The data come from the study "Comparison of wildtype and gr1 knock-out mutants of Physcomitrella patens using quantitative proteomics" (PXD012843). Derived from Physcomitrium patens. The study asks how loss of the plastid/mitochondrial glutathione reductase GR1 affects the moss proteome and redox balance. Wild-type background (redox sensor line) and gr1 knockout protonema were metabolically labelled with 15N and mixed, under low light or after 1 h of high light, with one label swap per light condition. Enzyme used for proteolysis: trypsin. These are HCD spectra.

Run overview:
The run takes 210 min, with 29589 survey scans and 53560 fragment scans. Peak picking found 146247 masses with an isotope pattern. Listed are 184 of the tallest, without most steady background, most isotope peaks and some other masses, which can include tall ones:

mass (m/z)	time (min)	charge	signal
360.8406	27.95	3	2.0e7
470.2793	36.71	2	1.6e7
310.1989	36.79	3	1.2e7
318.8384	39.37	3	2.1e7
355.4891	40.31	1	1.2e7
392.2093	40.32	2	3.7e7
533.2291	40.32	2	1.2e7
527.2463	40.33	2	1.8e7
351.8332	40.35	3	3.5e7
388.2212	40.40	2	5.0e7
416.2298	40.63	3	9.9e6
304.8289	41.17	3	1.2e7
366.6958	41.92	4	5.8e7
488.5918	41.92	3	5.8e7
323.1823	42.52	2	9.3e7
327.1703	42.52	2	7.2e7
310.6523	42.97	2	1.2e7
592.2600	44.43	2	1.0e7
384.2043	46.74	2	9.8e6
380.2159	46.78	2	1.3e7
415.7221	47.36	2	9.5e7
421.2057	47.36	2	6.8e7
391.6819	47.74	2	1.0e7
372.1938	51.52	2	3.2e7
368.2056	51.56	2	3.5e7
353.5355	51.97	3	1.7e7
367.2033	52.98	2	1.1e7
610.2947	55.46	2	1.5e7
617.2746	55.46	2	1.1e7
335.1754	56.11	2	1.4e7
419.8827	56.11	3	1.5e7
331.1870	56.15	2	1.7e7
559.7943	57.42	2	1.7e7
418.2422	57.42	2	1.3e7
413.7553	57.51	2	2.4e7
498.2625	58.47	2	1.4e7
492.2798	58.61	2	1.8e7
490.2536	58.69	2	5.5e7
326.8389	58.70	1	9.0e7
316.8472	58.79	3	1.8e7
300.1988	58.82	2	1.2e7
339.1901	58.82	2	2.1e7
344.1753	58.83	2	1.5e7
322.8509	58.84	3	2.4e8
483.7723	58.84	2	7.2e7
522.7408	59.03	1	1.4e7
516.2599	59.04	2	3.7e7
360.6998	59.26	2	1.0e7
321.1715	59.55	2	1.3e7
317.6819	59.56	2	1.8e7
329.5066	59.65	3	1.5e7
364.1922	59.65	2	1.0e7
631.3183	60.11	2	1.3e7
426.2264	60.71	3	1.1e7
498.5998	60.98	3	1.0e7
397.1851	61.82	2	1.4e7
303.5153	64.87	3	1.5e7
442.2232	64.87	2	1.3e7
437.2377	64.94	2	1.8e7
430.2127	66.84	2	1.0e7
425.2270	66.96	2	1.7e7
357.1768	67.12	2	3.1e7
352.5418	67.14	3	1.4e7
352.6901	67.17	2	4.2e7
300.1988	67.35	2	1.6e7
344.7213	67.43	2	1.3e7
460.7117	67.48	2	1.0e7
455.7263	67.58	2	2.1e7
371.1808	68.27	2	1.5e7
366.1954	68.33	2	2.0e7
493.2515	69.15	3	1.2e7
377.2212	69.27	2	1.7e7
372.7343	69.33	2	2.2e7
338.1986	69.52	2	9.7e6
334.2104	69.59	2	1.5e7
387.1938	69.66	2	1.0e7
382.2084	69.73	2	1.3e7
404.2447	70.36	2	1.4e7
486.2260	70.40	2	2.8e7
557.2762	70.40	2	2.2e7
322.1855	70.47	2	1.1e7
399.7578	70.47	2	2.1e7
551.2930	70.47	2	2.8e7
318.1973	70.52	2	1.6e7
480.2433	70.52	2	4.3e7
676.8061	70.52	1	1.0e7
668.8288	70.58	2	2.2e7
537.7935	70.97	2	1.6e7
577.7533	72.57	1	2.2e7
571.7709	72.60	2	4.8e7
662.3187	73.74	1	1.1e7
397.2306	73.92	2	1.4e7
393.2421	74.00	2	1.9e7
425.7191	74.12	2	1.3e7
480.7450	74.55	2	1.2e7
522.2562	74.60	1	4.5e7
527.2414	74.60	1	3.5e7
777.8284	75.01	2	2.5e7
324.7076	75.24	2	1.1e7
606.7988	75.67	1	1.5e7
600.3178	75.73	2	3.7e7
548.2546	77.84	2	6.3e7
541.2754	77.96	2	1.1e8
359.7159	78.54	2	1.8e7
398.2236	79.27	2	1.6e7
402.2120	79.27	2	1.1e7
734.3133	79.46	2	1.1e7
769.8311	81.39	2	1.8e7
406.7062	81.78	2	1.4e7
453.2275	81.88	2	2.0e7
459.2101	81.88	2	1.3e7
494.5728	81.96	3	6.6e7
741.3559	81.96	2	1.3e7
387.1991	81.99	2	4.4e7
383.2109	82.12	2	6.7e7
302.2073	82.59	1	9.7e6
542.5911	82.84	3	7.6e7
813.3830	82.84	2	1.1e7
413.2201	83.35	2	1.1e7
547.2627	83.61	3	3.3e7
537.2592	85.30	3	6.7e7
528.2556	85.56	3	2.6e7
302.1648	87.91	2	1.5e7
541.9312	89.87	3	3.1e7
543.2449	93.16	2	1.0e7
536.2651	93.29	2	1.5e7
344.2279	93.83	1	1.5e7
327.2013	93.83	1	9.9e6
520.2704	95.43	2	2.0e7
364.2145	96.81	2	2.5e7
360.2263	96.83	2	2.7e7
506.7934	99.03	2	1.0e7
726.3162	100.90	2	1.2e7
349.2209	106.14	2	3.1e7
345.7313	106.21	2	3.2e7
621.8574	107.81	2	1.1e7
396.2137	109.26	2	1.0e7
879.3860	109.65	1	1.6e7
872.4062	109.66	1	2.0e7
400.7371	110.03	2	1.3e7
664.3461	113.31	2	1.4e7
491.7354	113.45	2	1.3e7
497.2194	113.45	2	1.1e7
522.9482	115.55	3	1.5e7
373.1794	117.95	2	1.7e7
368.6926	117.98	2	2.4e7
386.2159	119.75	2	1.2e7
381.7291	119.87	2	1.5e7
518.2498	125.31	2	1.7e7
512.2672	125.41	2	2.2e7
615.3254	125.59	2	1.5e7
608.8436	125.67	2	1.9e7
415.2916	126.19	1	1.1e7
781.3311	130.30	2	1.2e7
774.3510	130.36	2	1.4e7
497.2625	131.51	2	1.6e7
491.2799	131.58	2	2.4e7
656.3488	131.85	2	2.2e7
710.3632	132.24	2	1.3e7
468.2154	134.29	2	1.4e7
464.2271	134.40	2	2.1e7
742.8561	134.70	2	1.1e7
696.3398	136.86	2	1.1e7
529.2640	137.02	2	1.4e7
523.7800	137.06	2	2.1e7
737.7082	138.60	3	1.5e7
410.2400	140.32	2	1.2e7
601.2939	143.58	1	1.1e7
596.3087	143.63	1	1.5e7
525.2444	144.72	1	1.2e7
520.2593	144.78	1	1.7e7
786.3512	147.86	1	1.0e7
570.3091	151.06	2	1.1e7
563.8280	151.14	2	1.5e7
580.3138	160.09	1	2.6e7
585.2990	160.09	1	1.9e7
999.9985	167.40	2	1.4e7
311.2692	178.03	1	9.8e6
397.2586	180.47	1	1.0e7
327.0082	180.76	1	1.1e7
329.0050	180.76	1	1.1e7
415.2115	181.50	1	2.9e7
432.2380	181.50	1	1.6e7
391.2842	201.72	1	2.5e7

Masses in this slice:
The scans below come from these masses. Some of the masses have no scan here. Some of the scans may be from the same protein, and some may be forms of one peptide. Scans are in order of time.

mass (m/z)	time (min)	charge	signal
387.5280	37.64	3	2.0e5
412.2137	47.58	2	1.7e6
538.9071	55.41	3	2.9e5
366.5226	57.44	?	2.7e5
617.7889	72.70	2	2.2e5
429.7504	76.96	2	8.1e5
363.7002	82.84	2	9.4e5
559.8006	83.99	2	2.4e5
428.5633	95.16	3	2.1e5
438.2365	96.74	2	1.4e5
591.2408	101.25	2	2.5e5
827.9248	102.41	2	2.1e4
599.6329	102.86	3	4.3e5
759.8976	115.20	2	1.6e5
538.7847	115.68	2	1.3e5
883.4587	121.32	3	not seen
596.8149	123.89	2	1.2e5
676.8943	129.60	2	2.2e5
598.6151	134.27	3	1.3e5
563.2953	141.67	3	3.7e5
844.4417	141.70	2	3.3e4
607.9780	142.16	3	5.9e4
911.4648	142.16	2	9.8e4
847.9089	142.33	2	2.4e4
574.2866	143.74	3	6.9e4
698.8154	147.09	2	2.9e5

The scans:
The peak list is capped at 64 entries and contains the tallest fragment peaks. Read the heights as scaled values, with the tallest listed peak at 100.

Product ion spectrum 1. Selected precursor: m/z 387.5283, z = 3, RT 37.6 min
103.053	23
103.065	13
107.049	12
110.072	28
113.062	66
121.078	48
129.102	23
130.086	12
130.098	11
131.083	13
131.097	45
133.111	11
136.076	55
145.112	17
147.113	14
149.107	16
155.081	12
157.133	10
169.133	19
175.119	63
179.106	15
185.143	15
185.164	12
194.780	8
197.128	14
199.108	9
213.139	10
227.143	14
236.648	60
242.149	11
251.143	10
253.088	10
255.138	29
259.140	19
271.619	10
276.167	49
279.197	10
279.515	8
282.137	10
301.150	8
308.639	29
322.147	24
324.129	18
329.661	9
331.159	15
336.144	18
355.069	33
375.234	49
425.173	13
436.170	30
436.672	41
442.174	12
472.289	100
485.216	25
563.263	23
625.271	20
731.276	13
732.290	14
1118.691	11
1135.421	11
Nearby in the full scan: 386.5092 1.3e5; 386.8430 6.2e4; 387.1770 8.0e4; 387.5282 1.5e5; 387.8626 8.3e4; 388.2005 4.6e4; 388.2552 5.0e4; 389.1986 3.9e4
Labelled peaks:
y1 +R: 175.119
y2 +T: 276.167
y3 +V: 375.234
y4 +P: 472.289
y4^2: 236.648
b3 +GEH: 324.129
b4 +T: 425.173
y2-NH3: 259.140
b6-H2O^2: 336.144
H immonium: 110.072
Y immonium: 136.076
Proposed peptide: GEHTYTPVTR
Certainty: very strong, 99%
From: Phytepsin (LOC112283085, A0A2K1KF72)

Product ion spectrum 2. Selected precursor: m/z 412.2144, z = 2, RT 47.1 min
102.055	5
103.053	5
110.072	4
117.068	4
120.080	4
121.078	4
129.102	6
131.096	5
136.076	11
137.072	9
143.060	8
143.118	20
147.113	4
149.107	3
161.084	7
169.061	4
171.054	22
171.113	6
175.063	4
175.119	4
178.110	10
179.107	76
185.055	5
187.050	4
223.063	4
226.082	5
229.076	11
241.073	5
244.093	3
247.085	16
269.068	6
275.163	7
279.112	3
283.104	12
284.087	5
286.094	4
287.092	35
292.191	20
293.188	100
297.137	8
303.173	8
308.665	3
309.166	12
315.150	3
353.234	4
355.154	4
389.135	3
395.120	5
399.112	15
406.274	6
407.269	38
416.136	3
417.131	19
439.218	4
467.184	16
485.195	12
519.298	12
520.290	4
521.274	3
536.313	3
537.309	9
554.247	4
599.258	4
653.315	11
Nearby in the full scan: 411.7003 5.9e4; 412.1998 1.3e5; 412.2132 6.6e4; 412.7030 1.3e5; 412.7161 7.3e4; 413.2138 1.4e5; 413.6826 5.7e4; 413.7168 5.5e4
Labelled peaks:
y1 +K: 147.113
y3 +YE: 439.218
y4 +D: 554.247
y5 +V: 653.315
b2 +AV: 171.113
y1-H2O: 129.102
a2: 143.118
E immonium: 102.055
Y immonium: 136.076
Proposed peptide: AVVDYEK
Certainty: strong, 90%
From: S-adenosylmethionine synthase (PHYPA_027064, A0A2K1INA6)

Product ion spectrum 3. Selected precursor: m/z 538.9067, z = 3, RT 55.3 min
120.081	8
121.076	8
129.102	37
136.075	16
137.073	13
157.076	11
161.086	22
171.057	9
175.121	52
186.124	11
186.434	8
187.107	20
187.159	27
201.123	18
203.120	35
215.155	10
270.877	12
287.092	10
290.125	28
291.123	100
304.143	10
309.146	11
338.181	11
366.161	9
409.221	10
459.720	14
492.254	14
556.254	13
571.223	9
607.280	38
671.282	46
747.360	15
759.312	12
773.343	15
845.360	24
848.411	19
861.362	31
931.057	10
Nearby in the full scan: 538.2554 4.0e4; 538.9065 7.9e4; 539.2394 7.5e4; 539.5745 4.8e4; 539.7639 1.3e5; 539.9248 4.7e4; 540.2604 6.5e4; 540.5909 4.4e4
Labelled peaks:
y1 +R: 175.121
y2 +Y: 338.181
y3 +A: 409.221
y4 +M[+15.9949]: 556.254
y5 +D: 671.282
b7^2: 366.161
b8 +N: 845.360
y4-CH4SO: 492.254
y5-CH4SO: 607.280
a2: 129.102
Y immonium: 136.075
Proposed peptide: VGKDDTDNVDM[+15.9949]AYR
Certainty: very strong, 99%
From: Alanine--tRNA ligase (LOC112278428, A0A2K1IB12)

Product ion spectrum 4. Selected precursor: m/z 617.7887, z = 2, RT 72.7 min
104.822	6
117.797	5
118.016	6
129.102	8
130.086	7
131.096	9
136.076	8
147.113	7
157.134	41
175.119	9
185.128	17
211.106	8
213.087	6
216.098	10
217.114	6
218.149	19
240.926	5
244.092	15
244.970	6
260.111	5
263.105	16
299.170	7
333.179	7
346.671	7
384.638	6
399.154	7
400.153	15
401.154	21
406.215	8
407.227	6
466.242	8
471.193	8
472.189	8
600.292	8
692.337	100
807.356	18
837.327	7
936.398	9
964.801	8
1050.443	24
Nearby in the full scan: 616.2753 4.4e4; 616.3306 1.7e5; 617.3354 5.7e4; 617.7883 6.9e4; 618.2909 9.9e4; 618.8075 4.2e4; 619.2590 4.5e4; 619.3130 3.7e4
Labelled peaks:
y1 +R: 175.119
y3 +QY: 466.242
y5 +PE: 692.337
y5^2: 346.671
y6 +D: 807.356
y7 +E: 936.398
y8 +N: 1050.443
b2 +AL: 185.128
b3 +N: 299.170
a2: 157.134
int(DP): 213.087
int(NE-CO): 216.098
int(NE): 244.092
Y immonium: 136.076
Proposed peptide: ALNEDPEQYR
Certainty: very strong, 99%
From: Uncharacterized protein (LOC112295984, A0A7I4BN30)

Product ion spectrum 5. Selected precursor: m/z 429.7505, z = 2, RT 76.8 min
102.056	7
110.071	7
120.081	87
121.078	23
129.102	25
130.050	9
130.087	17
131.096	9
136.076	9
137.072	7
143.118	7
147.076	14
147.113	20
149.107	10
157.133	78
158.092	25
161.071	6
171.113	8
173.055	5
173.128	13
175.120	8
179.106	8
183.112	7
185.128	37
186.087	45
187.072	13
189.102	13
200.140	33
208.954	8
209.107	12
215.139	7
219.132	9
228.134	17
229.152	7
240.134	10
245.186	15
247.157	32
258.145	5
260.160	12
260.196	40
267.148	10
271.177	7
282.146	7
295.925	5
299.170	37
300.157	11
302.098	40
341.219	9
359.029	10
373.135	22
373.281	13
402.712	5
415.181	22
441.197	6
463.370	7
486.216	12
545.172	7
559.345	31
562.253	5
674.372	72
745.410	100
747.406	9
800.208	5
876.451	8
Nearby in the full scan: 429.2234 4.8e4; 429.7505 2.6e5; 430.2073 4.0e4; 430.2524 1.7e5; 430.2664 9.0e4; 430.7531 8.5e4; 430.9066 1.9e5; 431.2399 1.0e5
Labelled peaks:
y1 +K: 147.113
y2 +L: 260.196
y3 +I: 373.281
y5 +GE: 559.345
y6 +D: 674.372
y7 +A: 745.410
b2 +IA: 185.128
b3 +D: 300.157
b5 +GE: 486.216
y1-H2O: 129.102
y1-NH3: 130.087
b3-H2O: 282.146
a2: 157.133
int(DGE): 302.098
int(ADGE): 373.135
int(DGEI): 415.181
E immonium: 102.056
Proposed peptide: IADGEILK
Certainty: very strong, 99%
From: a variant or close relative of S-adenosylmethionine synthase (PHYPA_027064, A0A2K1INA6)

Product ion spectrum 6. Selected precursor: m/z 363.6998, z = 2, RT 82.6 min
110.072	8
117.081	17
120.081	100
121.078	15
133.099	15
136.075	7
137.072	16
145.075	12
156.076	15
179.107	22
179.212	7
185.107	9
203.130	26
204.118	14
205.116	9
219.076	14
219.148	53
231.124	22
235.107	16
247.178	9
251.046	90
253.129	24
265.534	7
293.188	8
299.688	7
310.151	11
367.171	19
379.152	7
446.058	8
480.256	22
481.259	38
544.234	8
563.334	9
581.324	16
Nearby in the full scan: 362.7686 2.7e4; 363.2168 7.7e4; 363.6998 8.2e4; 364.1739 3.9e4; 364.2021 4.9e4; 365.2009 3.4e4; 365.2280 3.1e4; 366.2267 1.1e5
Labelled peaks:
y1 +H: 156.076
y2 +P: 253.129
y3 +G: 310.151
y4 +G: 367.171
y5 +I: 480.256
a2: 219.148
H immonium: 110.072
F immonium: 120.081
Proposed peptide: FVIGGPH
Certainty: very strong, 99%
From: S-adenosylmethionine synthase (PHYPA_027064, A0A2K1INA6)

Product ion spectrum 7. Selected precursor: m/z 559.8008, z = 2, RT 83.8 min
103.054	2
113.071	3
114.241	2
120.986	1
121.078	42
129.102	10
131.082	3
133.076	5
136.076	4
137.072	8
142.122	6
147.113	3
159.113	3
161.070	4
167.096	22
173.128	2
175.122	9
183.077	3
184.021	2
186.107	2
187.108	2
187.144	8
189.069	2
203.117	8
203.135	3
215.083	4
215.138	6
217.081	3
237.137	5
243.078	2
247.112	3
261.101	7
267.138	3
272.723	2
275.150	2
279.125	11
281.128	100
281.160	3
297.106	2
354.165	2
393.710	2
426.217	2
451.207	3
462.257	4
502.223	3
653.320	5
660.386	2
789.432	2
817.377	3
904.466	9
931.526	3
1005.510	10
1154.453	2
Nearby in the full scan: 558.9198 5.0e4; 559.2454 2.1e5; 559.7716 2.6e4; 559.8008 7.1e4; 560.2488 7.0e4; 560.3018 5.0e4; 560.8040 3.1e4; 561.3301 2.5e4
Labelled peaks:
y1 +K: 147.113
y4 +SEV: 462.257
y5^2 +V: 281.160
y6 +V: 660.386
y7 +E: 789.432
y8 +D: 904.466
y9 +T: 1005.510
b2 +IT: 215.138
y1-H2O: 129.102
a2: 187.144
Proposed peptide: ITDEVVSEVK
Certainty: strong, 90%
From: Uncharacterized protein (LOC112282972, A0A2K1KIV3)

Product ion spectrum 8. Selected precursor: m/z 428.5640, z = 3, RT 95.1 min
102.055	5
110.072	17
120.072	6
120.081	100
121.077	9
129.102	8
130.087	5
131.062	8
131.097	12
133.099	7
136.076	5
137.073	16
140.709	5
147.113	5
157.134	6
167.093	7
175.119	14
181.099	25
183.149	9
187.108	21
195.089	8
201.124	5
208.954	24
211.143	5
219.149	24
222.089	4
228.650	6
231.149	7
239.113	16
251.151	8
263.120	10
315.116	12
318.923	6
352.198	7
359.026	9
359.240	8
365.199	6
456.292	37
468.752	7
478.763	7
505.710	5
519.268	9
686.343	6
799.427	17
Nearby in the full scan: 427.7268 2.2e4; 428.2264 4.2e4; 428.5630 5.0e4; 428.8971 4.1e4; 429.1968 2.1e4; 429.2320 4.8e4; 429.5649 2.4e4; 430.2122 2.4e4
Labelled peaks:
y1 +R: 175.119
y3 +AI: 359.240
y4 +P: 456.292
y4^2: 228.650
y6 +DD: 686.343
y7 +I: 799.427
y8^2 +H: 468.752
y9^2 +T: 519.268
a2: 219.149
int(VT): 201.124
int(TH): 239.113
int(HI): 251.151
int(THI): 352.198
H immonium: 110.072
F immonium: 120.081
Proposed peptide: FVTHIDDPAIR
Certainty: very strong, 99%
From: Methyltransferase type 11 domain-containing protein (LOC112280289, A0A2K1KUZ1)

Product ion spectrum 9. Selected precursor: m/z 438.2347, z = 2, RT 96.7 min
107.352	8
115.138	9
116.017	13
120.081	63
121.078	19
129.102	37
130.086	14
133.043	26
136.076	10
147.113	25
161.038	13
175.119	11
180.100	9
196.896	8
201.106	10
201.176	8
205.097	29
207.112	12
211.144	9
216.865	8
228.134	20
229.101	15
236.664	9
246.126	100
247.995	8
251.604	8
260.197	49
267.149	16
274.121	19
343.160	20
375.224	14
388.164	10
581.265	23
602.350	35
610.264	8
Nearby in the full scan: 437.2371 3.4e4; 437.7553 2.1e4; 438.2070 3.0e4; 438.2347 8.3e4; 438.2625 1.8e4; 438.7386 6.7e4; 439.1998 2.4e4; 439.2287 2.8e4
Labelled peaks:
y1 +K: 147.113
y2 +L: 260.197
y3 +D: 375.224
y5 +NL: 602.350
b2 +C[+57.0215]I: 274.121
b3 +N: 388.164
y1-H2O: 129.102
y1-NH3: 130.086
a1: 133.043
a2: 246.126
int(IN): 228.134
int(NLD): 343.160
Proposed peptide: C[+57.0215]INLDLK
Certainty: very strong, 99%
From: S-adenosylmethionine synthase (PHYPA_027064, A0A2K1INA6)

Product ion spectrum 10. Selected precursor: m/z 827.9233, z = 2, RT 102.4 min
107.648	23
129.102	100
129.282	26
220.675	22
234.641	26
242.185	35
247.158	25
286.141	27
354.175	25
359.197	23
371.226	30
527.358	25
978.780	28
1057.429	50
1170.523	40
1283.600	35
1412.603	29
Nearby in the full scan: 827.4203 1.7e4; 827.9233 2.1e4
Labelled peaks:
y9: 1057.429
y10 +I: 1170.523
y11 +I: 1283.600
b2 +IK: 242.185
b3 +E: 371.226
Proposed peptide: IKEIISEEESSFSR as its M+1 isotope
Certainty: strong, 90%
From: Alanine--tRNA ligase (LOC112278428, A0A2K1IB12)

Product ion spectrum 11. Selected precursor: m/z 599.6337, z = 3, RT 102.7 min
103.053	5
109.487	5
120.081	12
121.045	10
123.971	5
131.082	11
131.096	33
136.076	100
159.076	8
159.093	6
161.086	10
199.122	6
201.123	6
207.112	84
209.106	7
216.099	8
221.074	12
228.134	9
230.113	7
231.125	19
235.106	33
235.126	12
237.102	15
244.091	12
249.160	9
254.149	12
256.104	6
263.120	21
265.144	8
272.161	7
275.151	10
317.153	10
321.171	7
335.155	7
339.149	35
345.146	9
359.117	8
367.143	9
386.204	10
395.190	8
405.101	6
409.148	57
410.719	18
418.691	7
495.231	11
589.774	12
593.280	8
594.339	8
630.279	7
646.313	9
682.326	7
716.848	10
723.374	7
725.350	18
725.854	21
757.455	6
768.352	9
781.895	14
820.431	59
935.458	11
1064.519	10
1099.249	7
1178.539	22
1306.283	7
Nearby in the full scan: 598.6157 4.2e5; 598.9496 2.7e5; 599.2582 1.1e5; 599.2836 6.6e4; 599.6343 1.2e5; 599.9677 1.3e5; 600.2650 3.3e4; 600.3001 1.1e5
Labelled peaks:
y4: 594.339
y5 +E: 723.374
y6 +P: 820.431
y6^2: 410.719
y7 +D: 935.458
y9 +NE: 1178.539
y9^2: 589.774
y10^2 +L: 646.313
y12^2 +SA: 725.350
y13^2 +I: 781.895
b2 +AY: 235.106
y12-NH3^2: 716.848
a2: 207.112
int(SA-CO): 131.082
int(SA): 159.076
int(IS): 201.123
int(NE-CO): 216.099
int(LN): 228.134
int(NE): 244.091
int(ISA-H2O): 254.149
int(ISA): 272.161
int(NED): 359.117
int(SALN): 386.204
Y immonium: 136.076
y12^2 isotope: 725.854
Proposed peptide: AYISALNEDPEQYRK
Certainty: very strong, 99%
From: Uncharacterized protein (LOC112295984, A0A7I4BN30)

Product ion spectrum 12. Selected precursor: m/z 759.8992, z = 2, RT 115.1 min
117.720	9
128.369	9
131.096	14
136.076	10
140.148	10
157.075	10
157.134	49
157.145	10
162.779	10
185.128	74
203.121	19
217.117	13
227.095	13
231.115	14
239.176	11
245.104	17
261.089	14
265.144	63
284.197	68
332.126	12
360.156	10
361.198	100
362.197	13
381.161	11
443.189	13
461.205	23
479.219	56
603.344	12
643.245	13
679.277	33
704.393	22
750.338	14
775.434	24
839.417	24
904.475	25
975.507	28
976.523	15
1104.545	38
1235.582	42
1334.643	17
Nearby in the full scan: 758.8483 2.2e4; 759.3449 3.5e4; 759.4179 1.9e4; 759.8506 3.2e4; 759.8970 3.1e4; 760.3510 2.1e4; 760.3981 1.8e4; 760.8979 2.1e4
Labelled peaks:
y5: 603.344
y6 +T: 704.393
y7 +A: 775.434
y8 +E: 904.475
y9 +A: 975.507
y10 +E: 1104.545
y11 +M: 1235.582
y12 +V: 1334.643
b2 +AL: 185.128
b3 +V: 284.197
a2: 157.134
int(VM-CO): 203.121
int(VM): 231.115
int(ME): 261.089
int(MEA): 332.126
int(VME): 360.156
Proposed peptide: ALVMEAEATSQLQK
Certainty: very strong, 99%
From: Alanine--tRNA ligase (LOC112278428, A0A2K1IB12)

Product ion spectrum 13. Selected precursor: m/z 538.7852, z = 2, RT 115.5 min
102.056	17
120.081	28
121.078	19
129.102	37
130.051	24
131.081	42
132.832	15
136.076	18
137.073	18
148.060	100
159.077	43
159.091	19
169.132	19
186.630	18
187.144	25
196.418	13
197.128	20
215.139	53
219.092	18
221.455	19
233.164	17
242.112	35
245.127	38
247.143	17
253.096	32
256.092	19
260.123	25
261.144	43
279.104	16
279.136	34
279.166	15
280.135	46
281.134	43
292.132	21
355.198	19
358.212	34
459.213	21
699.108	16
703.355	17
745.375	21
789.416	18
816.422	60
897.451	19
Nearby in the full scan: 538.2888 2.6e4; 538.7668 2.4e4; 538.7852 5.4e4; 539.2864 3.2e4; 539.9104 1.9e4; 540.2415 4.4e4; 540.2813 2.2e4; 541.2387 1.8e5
Labelled peaks:
y1 +E: 148.060
y2 +L: 261.144
b6: 703.355
b7 +L: 816.422
y1-H2O: 130.051
E immonium: 102.056
W immonium: 159.091
Proposed peptide: KEAWTSLLE
Certainty: strong, 90%
From: AP2/ERF domain-containing protein (LOC112293289, A0A2K1J914)

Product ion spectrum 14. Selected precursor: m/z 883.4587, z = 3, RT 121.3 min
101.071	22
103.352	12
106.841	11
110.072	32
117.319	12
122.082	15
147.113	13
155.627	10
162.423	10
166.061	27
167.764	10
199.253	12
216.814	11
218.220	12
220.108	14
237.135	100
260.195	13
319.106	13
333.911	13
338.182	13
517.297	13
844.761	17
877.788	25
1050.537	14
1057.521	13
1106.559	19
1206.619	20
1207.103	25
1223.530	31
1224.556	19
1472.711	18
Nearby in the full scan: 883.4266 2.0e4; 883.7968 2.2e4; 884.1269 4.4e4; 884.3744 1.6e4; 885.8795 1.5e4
Labelled peaks:
y1 +K: 147.113
y2 +L: 260.195
y5 +AAD: 517.297
y20^2: 1106.559
y22^2 +TV: 1206.619
b2 +VH: 237.135
b3 +T: 338.182
b19-H2O^2: 1057.521
precursor-NH3^3: 877.788
Q immonium: 101.071
H immonium: 110.072
Proposed peptide: VHTVLISTQHDETVTNDQIAADLK
Certainty: strong, 90%
From: S-adenosylmethionine synthase (PHYPA_027064, A0A2K1INA6)

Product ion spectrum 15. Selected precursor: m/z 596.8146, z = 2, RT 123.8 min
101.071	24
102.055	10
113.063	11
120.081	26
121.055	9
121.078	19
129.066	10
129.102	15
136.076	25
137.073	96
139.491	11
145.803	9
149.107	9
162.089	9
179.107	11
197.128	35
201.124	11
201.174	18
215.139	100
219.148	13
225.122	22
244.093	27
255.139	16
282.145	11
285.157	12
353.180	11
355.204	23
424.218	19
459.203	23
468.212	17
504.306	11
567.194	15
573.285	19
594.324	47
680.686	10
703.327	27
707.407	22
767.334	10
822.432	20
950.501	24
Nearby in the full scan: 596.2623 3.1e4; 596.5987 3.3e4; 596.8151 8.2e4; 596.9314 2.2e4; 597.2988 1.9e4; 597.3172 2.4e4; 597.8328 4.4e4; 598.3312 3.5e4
Labelled peaks:
y3 +NYK: 424.218
y5 +GI: 594.324
y6 +I: 707.407
y7 +D: 822.432
y9 +GA: 950.501
y1-H2O: 129.102
b2-H2O: 225.122
b3-H2O: 282.145
b4-H2O: 353.180
b5-H2O: 468.212
a1: 102.055
a2: 215.139
int(GAD): 244.093
int(GIN): 285.157
Y immonium: 136.076
Proposed peptide: ELGADIGINYK
Certainty: very strong, 99%
From: Enoyl reductase (ER) domain-containing protein (LOC112289939, A9SWH3)

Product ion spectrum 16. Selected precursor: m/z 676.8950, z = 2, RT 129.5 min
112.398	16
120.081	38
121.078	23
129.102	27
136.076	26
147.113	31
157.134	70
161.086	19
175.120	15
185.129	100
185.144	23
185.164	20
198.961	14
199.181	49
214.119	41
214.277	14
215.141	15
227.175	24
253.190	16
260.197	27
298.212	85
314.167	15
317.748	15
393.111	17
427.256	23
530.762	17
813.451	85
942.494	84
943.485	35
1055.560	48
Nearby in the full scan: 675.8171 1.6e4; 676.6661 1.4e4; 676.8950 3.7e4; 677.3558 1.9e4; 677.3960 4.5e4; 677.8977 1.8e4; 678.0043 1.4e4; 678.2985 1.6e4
Labelled peaks:
y1 +K: 147.113
y2 +L: 260.197
y9: 813.451
y10 +E: 942.494
y11 +I: 1055.560
b2 +AI: 185.129
b3 +I: 298.212
y1-H2O: 129.102
a2: 157.134
int(II-CO): 199.181
int(II): 227.175
Proposed peptide: AIIIEGGGGPEVLK
Certainty: strong, 90%
From: Enoyl reductase (ER) domain-containing protein (LOC112289939, A9SWH3)

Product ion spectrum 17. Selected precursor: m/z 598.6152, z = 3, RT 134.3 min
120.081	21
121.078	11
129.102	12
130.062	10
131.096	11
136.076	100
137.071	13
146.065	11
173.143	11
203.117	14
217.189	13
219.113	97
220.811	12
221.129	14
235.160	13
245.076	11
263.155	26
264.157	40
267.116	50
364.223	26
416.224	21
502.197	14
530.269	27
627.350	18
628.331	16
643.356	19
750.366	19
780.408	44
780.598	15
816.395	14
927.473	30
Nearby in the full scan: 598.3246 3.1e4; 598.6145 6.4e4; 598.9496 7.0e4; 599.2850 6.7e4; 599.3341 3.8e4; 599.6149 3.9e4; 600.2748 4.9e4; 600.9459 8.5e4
Labelled peaks:
y4: 416.224
y5 +N: 530.269
y6 +L: 643.356
y7 +H: 780.408
y8 +F: 927.473
y11^2 +NTI: 628.331
y13^2 +DE: 750.366
a2: 267.116
int(DE): 245.076
F immonium: 120.081
Y immonium: 136.076
Proposed peptide: YMDENTIFHLNPSGR
Certainty: very strong, 99%
From: S-adenosylmethionine synthase (PHYPA_027064, A0A2K1INA6)

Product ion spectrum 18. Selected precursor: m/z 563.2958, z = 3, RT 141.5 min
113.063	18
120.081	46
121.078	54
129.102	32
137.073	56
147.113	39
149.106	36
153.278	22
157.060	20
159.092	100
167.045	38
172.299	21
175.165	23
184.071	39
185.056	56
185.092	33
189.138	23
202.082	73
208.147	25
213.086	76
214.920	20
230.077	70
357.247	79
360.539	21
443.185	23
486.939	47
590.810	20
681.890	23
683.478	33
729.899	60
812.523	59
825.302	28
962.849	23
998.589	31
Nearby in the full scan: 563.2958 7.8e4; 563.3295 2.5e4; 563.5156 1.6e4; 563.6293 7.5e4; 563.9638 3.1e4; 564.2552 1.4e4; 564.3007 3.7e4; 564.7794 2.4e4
Labelled peaks:
y1 +K: 147.113
y3 +PL: 357.247
y6 +VVK: 683.478
y7 +E: 812.523
y8 +W: 998.589
y12^2: 729.899
b2 +ND: 230.077
y1-H2O: 129.102
a2: 202.082
int(DP-CO): 185.092
int(DP): 213.086
F immonium: 120.081
W immonium: 159.092
Proposed peptide: NDPDFTWEVVKPLK
Certainty: strong, 90%
From: S-adenosylmethionine synthase (PHYPA_027064, A0A2K1INA6)

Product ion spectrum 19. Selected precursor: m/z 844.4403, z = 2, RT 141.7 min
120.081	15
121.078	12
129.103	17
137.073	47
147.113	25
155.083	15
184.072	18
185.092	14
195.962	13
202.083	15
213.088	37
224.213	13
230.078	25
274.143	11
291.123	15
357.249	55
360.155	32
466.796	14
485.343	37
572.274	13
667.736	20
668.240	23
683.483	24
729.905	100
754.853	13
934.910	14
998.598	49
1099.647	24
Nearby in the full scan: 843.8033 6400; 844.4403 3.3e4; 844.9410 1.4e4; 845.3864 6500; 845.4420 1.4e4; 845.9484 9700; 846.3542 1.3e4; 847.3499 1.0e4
Same neutral mass as scan 18, in a different charge state and at about the same time. Shared peaks include scan 18's b2, y1, y3, y6, y8 and y12^2.
Labelled peaks:
y1 +K: 147.113
y3 +PL: 357.249
y4 +K: 485.343
y6 +VV: 683.483
y8 +WE: 998.598
y9 +T: 1099.647
y12^2 +PDF: 729.905
b2 +ND: 230.078
y1-H2O: 129.103
a2: 202.083
int(DP-CO): 185.092
int(DP): 213.088
int(PDF): 360.155
F immonium: 120.081
Proposed peptide: NDPDFTWEVVKPLK
Certainty: very strong, 99%
From: S-adenosylmethionine synthase (PHYPA_027064, A0A2K1INA6)

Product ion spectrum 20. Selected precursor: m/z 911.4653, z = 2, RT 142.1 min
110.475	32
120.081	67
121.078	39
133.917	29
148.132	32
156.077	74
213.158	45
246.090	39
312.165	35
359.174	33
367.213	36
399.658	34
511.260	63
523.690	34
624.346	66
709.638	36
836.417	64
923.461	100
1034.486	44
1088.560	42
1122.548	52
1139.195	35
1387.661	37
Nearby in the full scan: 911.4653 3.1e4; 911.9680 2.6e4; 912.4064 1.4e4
Labelled peaks:
y1 +H: 156.077
y3 +GV: 312.165
y5 +AQ: 511.260
y6 +I: 624.346
y8 +PD: 836.417
y9 +S: 923.461
y11 +AQ: 1122.548
b2 +VL: 213.158
y10-NH3: 1034.486
int(MN): 246.090
int(LMN): 359.174
Proposed peptide: VLMNLEAQSPDIAQGVH
Certainty: very strong, 99%
From: S-adenosylmethionine synthase (PHYPA_027064, A0A2K1INA6)

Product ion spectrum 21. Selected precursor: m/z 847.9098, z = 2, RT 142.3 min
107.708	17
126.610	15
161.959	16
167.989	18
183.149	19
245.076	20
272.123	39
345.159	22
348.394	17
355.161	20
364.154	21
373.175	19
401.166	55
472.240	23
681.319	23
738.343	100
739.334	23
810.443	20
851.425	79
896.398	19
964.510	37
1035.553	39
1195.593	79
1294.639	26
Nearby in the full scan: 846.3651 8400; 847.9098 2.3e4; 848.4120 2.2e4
Labelled peaks:
y7: 681.319
y8 +G: 738.343
y9 +L: 851.425
y10 +L: 964.510
y11 +A: 1035.553
y12 +C[+57.0215]: 1195.593
y13 +V: 1294.639
b3 +VGD: 272.123
b4 +E: 401.166
int(DE): 245.076
int(C[+57.0215]AL): 345.159
Proposed peptide: VGDEVC[+57.0215]ALLGGGGYAEK
Certainty: very strong, 99%
From: Enoyl reductase (ER) domain-containing protein (LOC112289939, A9SWH3)

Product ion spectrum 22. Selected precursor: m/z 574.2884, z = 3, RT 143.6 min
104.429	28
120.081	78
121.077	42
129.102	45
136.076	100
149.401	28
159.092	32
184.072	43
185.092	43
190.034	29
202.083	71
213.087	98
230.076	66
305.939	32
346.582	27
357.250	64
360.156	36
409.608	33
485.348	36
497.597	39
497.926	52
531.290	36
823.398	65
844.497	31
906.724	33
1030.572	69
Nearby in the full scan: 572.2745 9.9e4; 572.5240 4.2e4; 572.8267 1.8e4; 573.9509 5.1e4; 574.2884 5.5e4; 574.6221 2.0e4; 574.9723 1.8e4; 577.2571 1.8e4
Labelled peaks:
y3 +PLK: 357.250
y4 +K: 485.348
y7 +EMV: 844.497
y8 +W: 1030.572
y12^3: 497.597
b2 +ND: 230.076
y1-H2O: 129.102
a2: 202.083
int(PDF): 360.156
F immonium: 120.081
W immonium: 159.092
Proposed peptide: NDPDFTWEMVKPLK as its M+1 isotope
Certainty: strong, 90%
From: a variant or close relative of S-adenosylmethionine synthase (PHYPA_027064, A0A2K1INA6)

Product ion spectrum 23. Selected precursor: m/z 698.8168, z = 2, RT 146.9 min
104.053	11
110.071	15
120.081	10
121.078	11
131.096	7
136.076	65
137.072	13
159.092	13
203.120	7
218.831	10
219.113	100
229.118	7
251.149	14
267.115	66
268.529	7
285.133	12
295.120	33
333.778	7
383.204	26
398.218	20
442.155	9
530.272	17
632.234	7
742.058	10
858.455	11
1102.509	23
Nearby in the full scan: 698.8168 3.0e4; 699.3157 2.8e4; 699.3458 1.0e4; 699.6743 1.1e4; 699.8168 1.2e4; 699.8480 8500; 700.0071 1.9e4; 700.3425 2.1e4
Labelled peaks:
y3 +HLN: 383.204
y4 +F: 530.272
y7 +NTI: 858.455
y9 +DE: 1102.509
y2-NH3: 229.118
a2: 267.115
int(HL): 251.149
int(FH): 285.133
int(IFH): 398.218
M immonium: 104.053
H immonium: 110.071
F immonium: 120.081
Y immonium: 136.076
Proposed peptide: YMDENTIFHLN
Certainty: strong, 85%
Next best: anything else - very weak, 15%
From: S-adenosylmethionine synthase (PHYPA_027064, A0A2K1INA6)

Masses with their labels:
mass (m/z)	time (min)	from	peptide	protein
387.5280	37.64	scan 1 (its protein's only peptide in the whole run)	GEHTYTPVTR	Phytepsin (A0A2K1KF72) (rests on one peptide)
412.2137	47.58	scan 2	AVVDYEK	S-adenosylmethionine synthase (A0A2K1INA6)
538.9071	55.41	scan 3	VGKDDTDNVDM[+15.9949]AYR	Alanine--tRNA ligase (A0A2K1IB12)
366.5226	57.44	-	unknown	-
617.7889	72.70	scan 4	ALNEDPEQYR	Uncharacterized protein (A0A7I4BN30)
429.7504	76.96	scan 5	IADGEILK	a variant or close relative of S-adenosylmethionine synthase (A0A2K1INA6)
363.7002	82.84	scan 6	FVIGGPH	S-adenosylmethionine synthase (A0A2K1INA6)
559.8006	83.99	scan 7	ITDEVVSEVK	Uncharacterized protein (A0A2K1KIV3)
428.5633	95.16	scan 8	FVTHIDDPAIR	Methyltransferase type 11 domain-containing protein (A0A2K1KUZ1)
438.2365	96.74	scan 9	C[+57.0215]INLDLK	S-adenosylmethionine synthase (A0A2K1INA6)
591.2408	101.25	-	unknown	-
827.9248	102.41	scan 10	IKEIISEEESSFSR as its M+1 isotope	Alanine--tRNA ligase (A0A2K1IB12)
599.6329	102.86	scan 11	AYISALNEDPEQYRK	Uncharacterized protein (A0A7I4BN30)
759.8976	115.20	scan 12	ALVMEAEATSQLQK	Alanine--tRNA ligase (A0A2K1IB12)
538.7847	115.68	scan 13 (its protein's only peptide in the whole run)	KEAWTSLLE	AP2/ERF domain-containing protein (A0A2K1J914) (rests on one peptide)
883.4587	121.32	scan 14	VHTVLISTQHDETVTNDQIAADLK	S-adenosylmethionine synthase (A0A2K1INA6)
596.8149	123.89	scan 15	ELGADIGINYK	Enoyl reductase (ER) domain-containing protein (A9SWH3)
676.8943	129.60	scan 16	AIIIEGGGGPEVLK	Enoyl reductase (ER) domain-containing protein (A9SWH3)
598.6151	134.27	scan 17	YMDENTIFHLNPSGR	S-adenosylmethionine synthase (A0A2K1INA6)
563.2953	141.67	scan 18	NDPDFTWEVVKPLK	S-adenosylmethionine synthase (A0A2K1INA6)
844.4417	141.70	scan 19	NDPDFTWEVVKPLK	S-adenosylmethionine synthase (A0A2K1INA6)
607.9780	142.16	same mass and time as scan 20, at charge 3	VLMNLEAQSPDIAQGVH	S-adenosylmethionine synthase (A0A2K1INA6)
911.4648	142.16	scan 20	VLMNLEAQSPDIAQGVH	S-adenosylmethionine synthase (A0A2K1INA6)
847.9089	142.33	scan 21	VGDEVC[+57.0215]ALLGGGGYAEK	Enoyl reductase (ER) domain-containing protein (A9SWH3)
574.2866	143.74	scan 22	NDPDFTWEMVKPLK as its M+1 isotope	a variant or close relative of S-adenosylmethionine synthase (A0A2K1INA6)
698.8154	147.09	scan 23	YMDENTIFHLN	S-adenosylmethionine synthase (A0A2K1INA6)

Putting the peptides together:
- Scans 2, 5, 6, 9, 14, 17, 18, 19, 20, 22 and 23: 10 peptides of S-adenosylmethionine synthase (PHYPA_027064, A0A2K1INA6) or of its close relatives.
- Scans 3, 10 and 12: 3 peptides of Alanine--tRNA ligase (LOC112278428, A0A2K1IB12). These scans cover residues 308-321, 396-409 and 487-500 of its 974 residues.
- Scans 4 and 11: 2 peptides of Uncharacterized protein (LOC112295984, A0A7I4BN30). These scans cover residues 151-165 of its 337 residues.
- Scans 15, 16 and 21: 3 peptides of Enoyl reductase (ER) domain-containing protein (LOC112289939, A9SWH3). These scans cover residues 3-16, 81-97 and 182-192 of its 328 residues.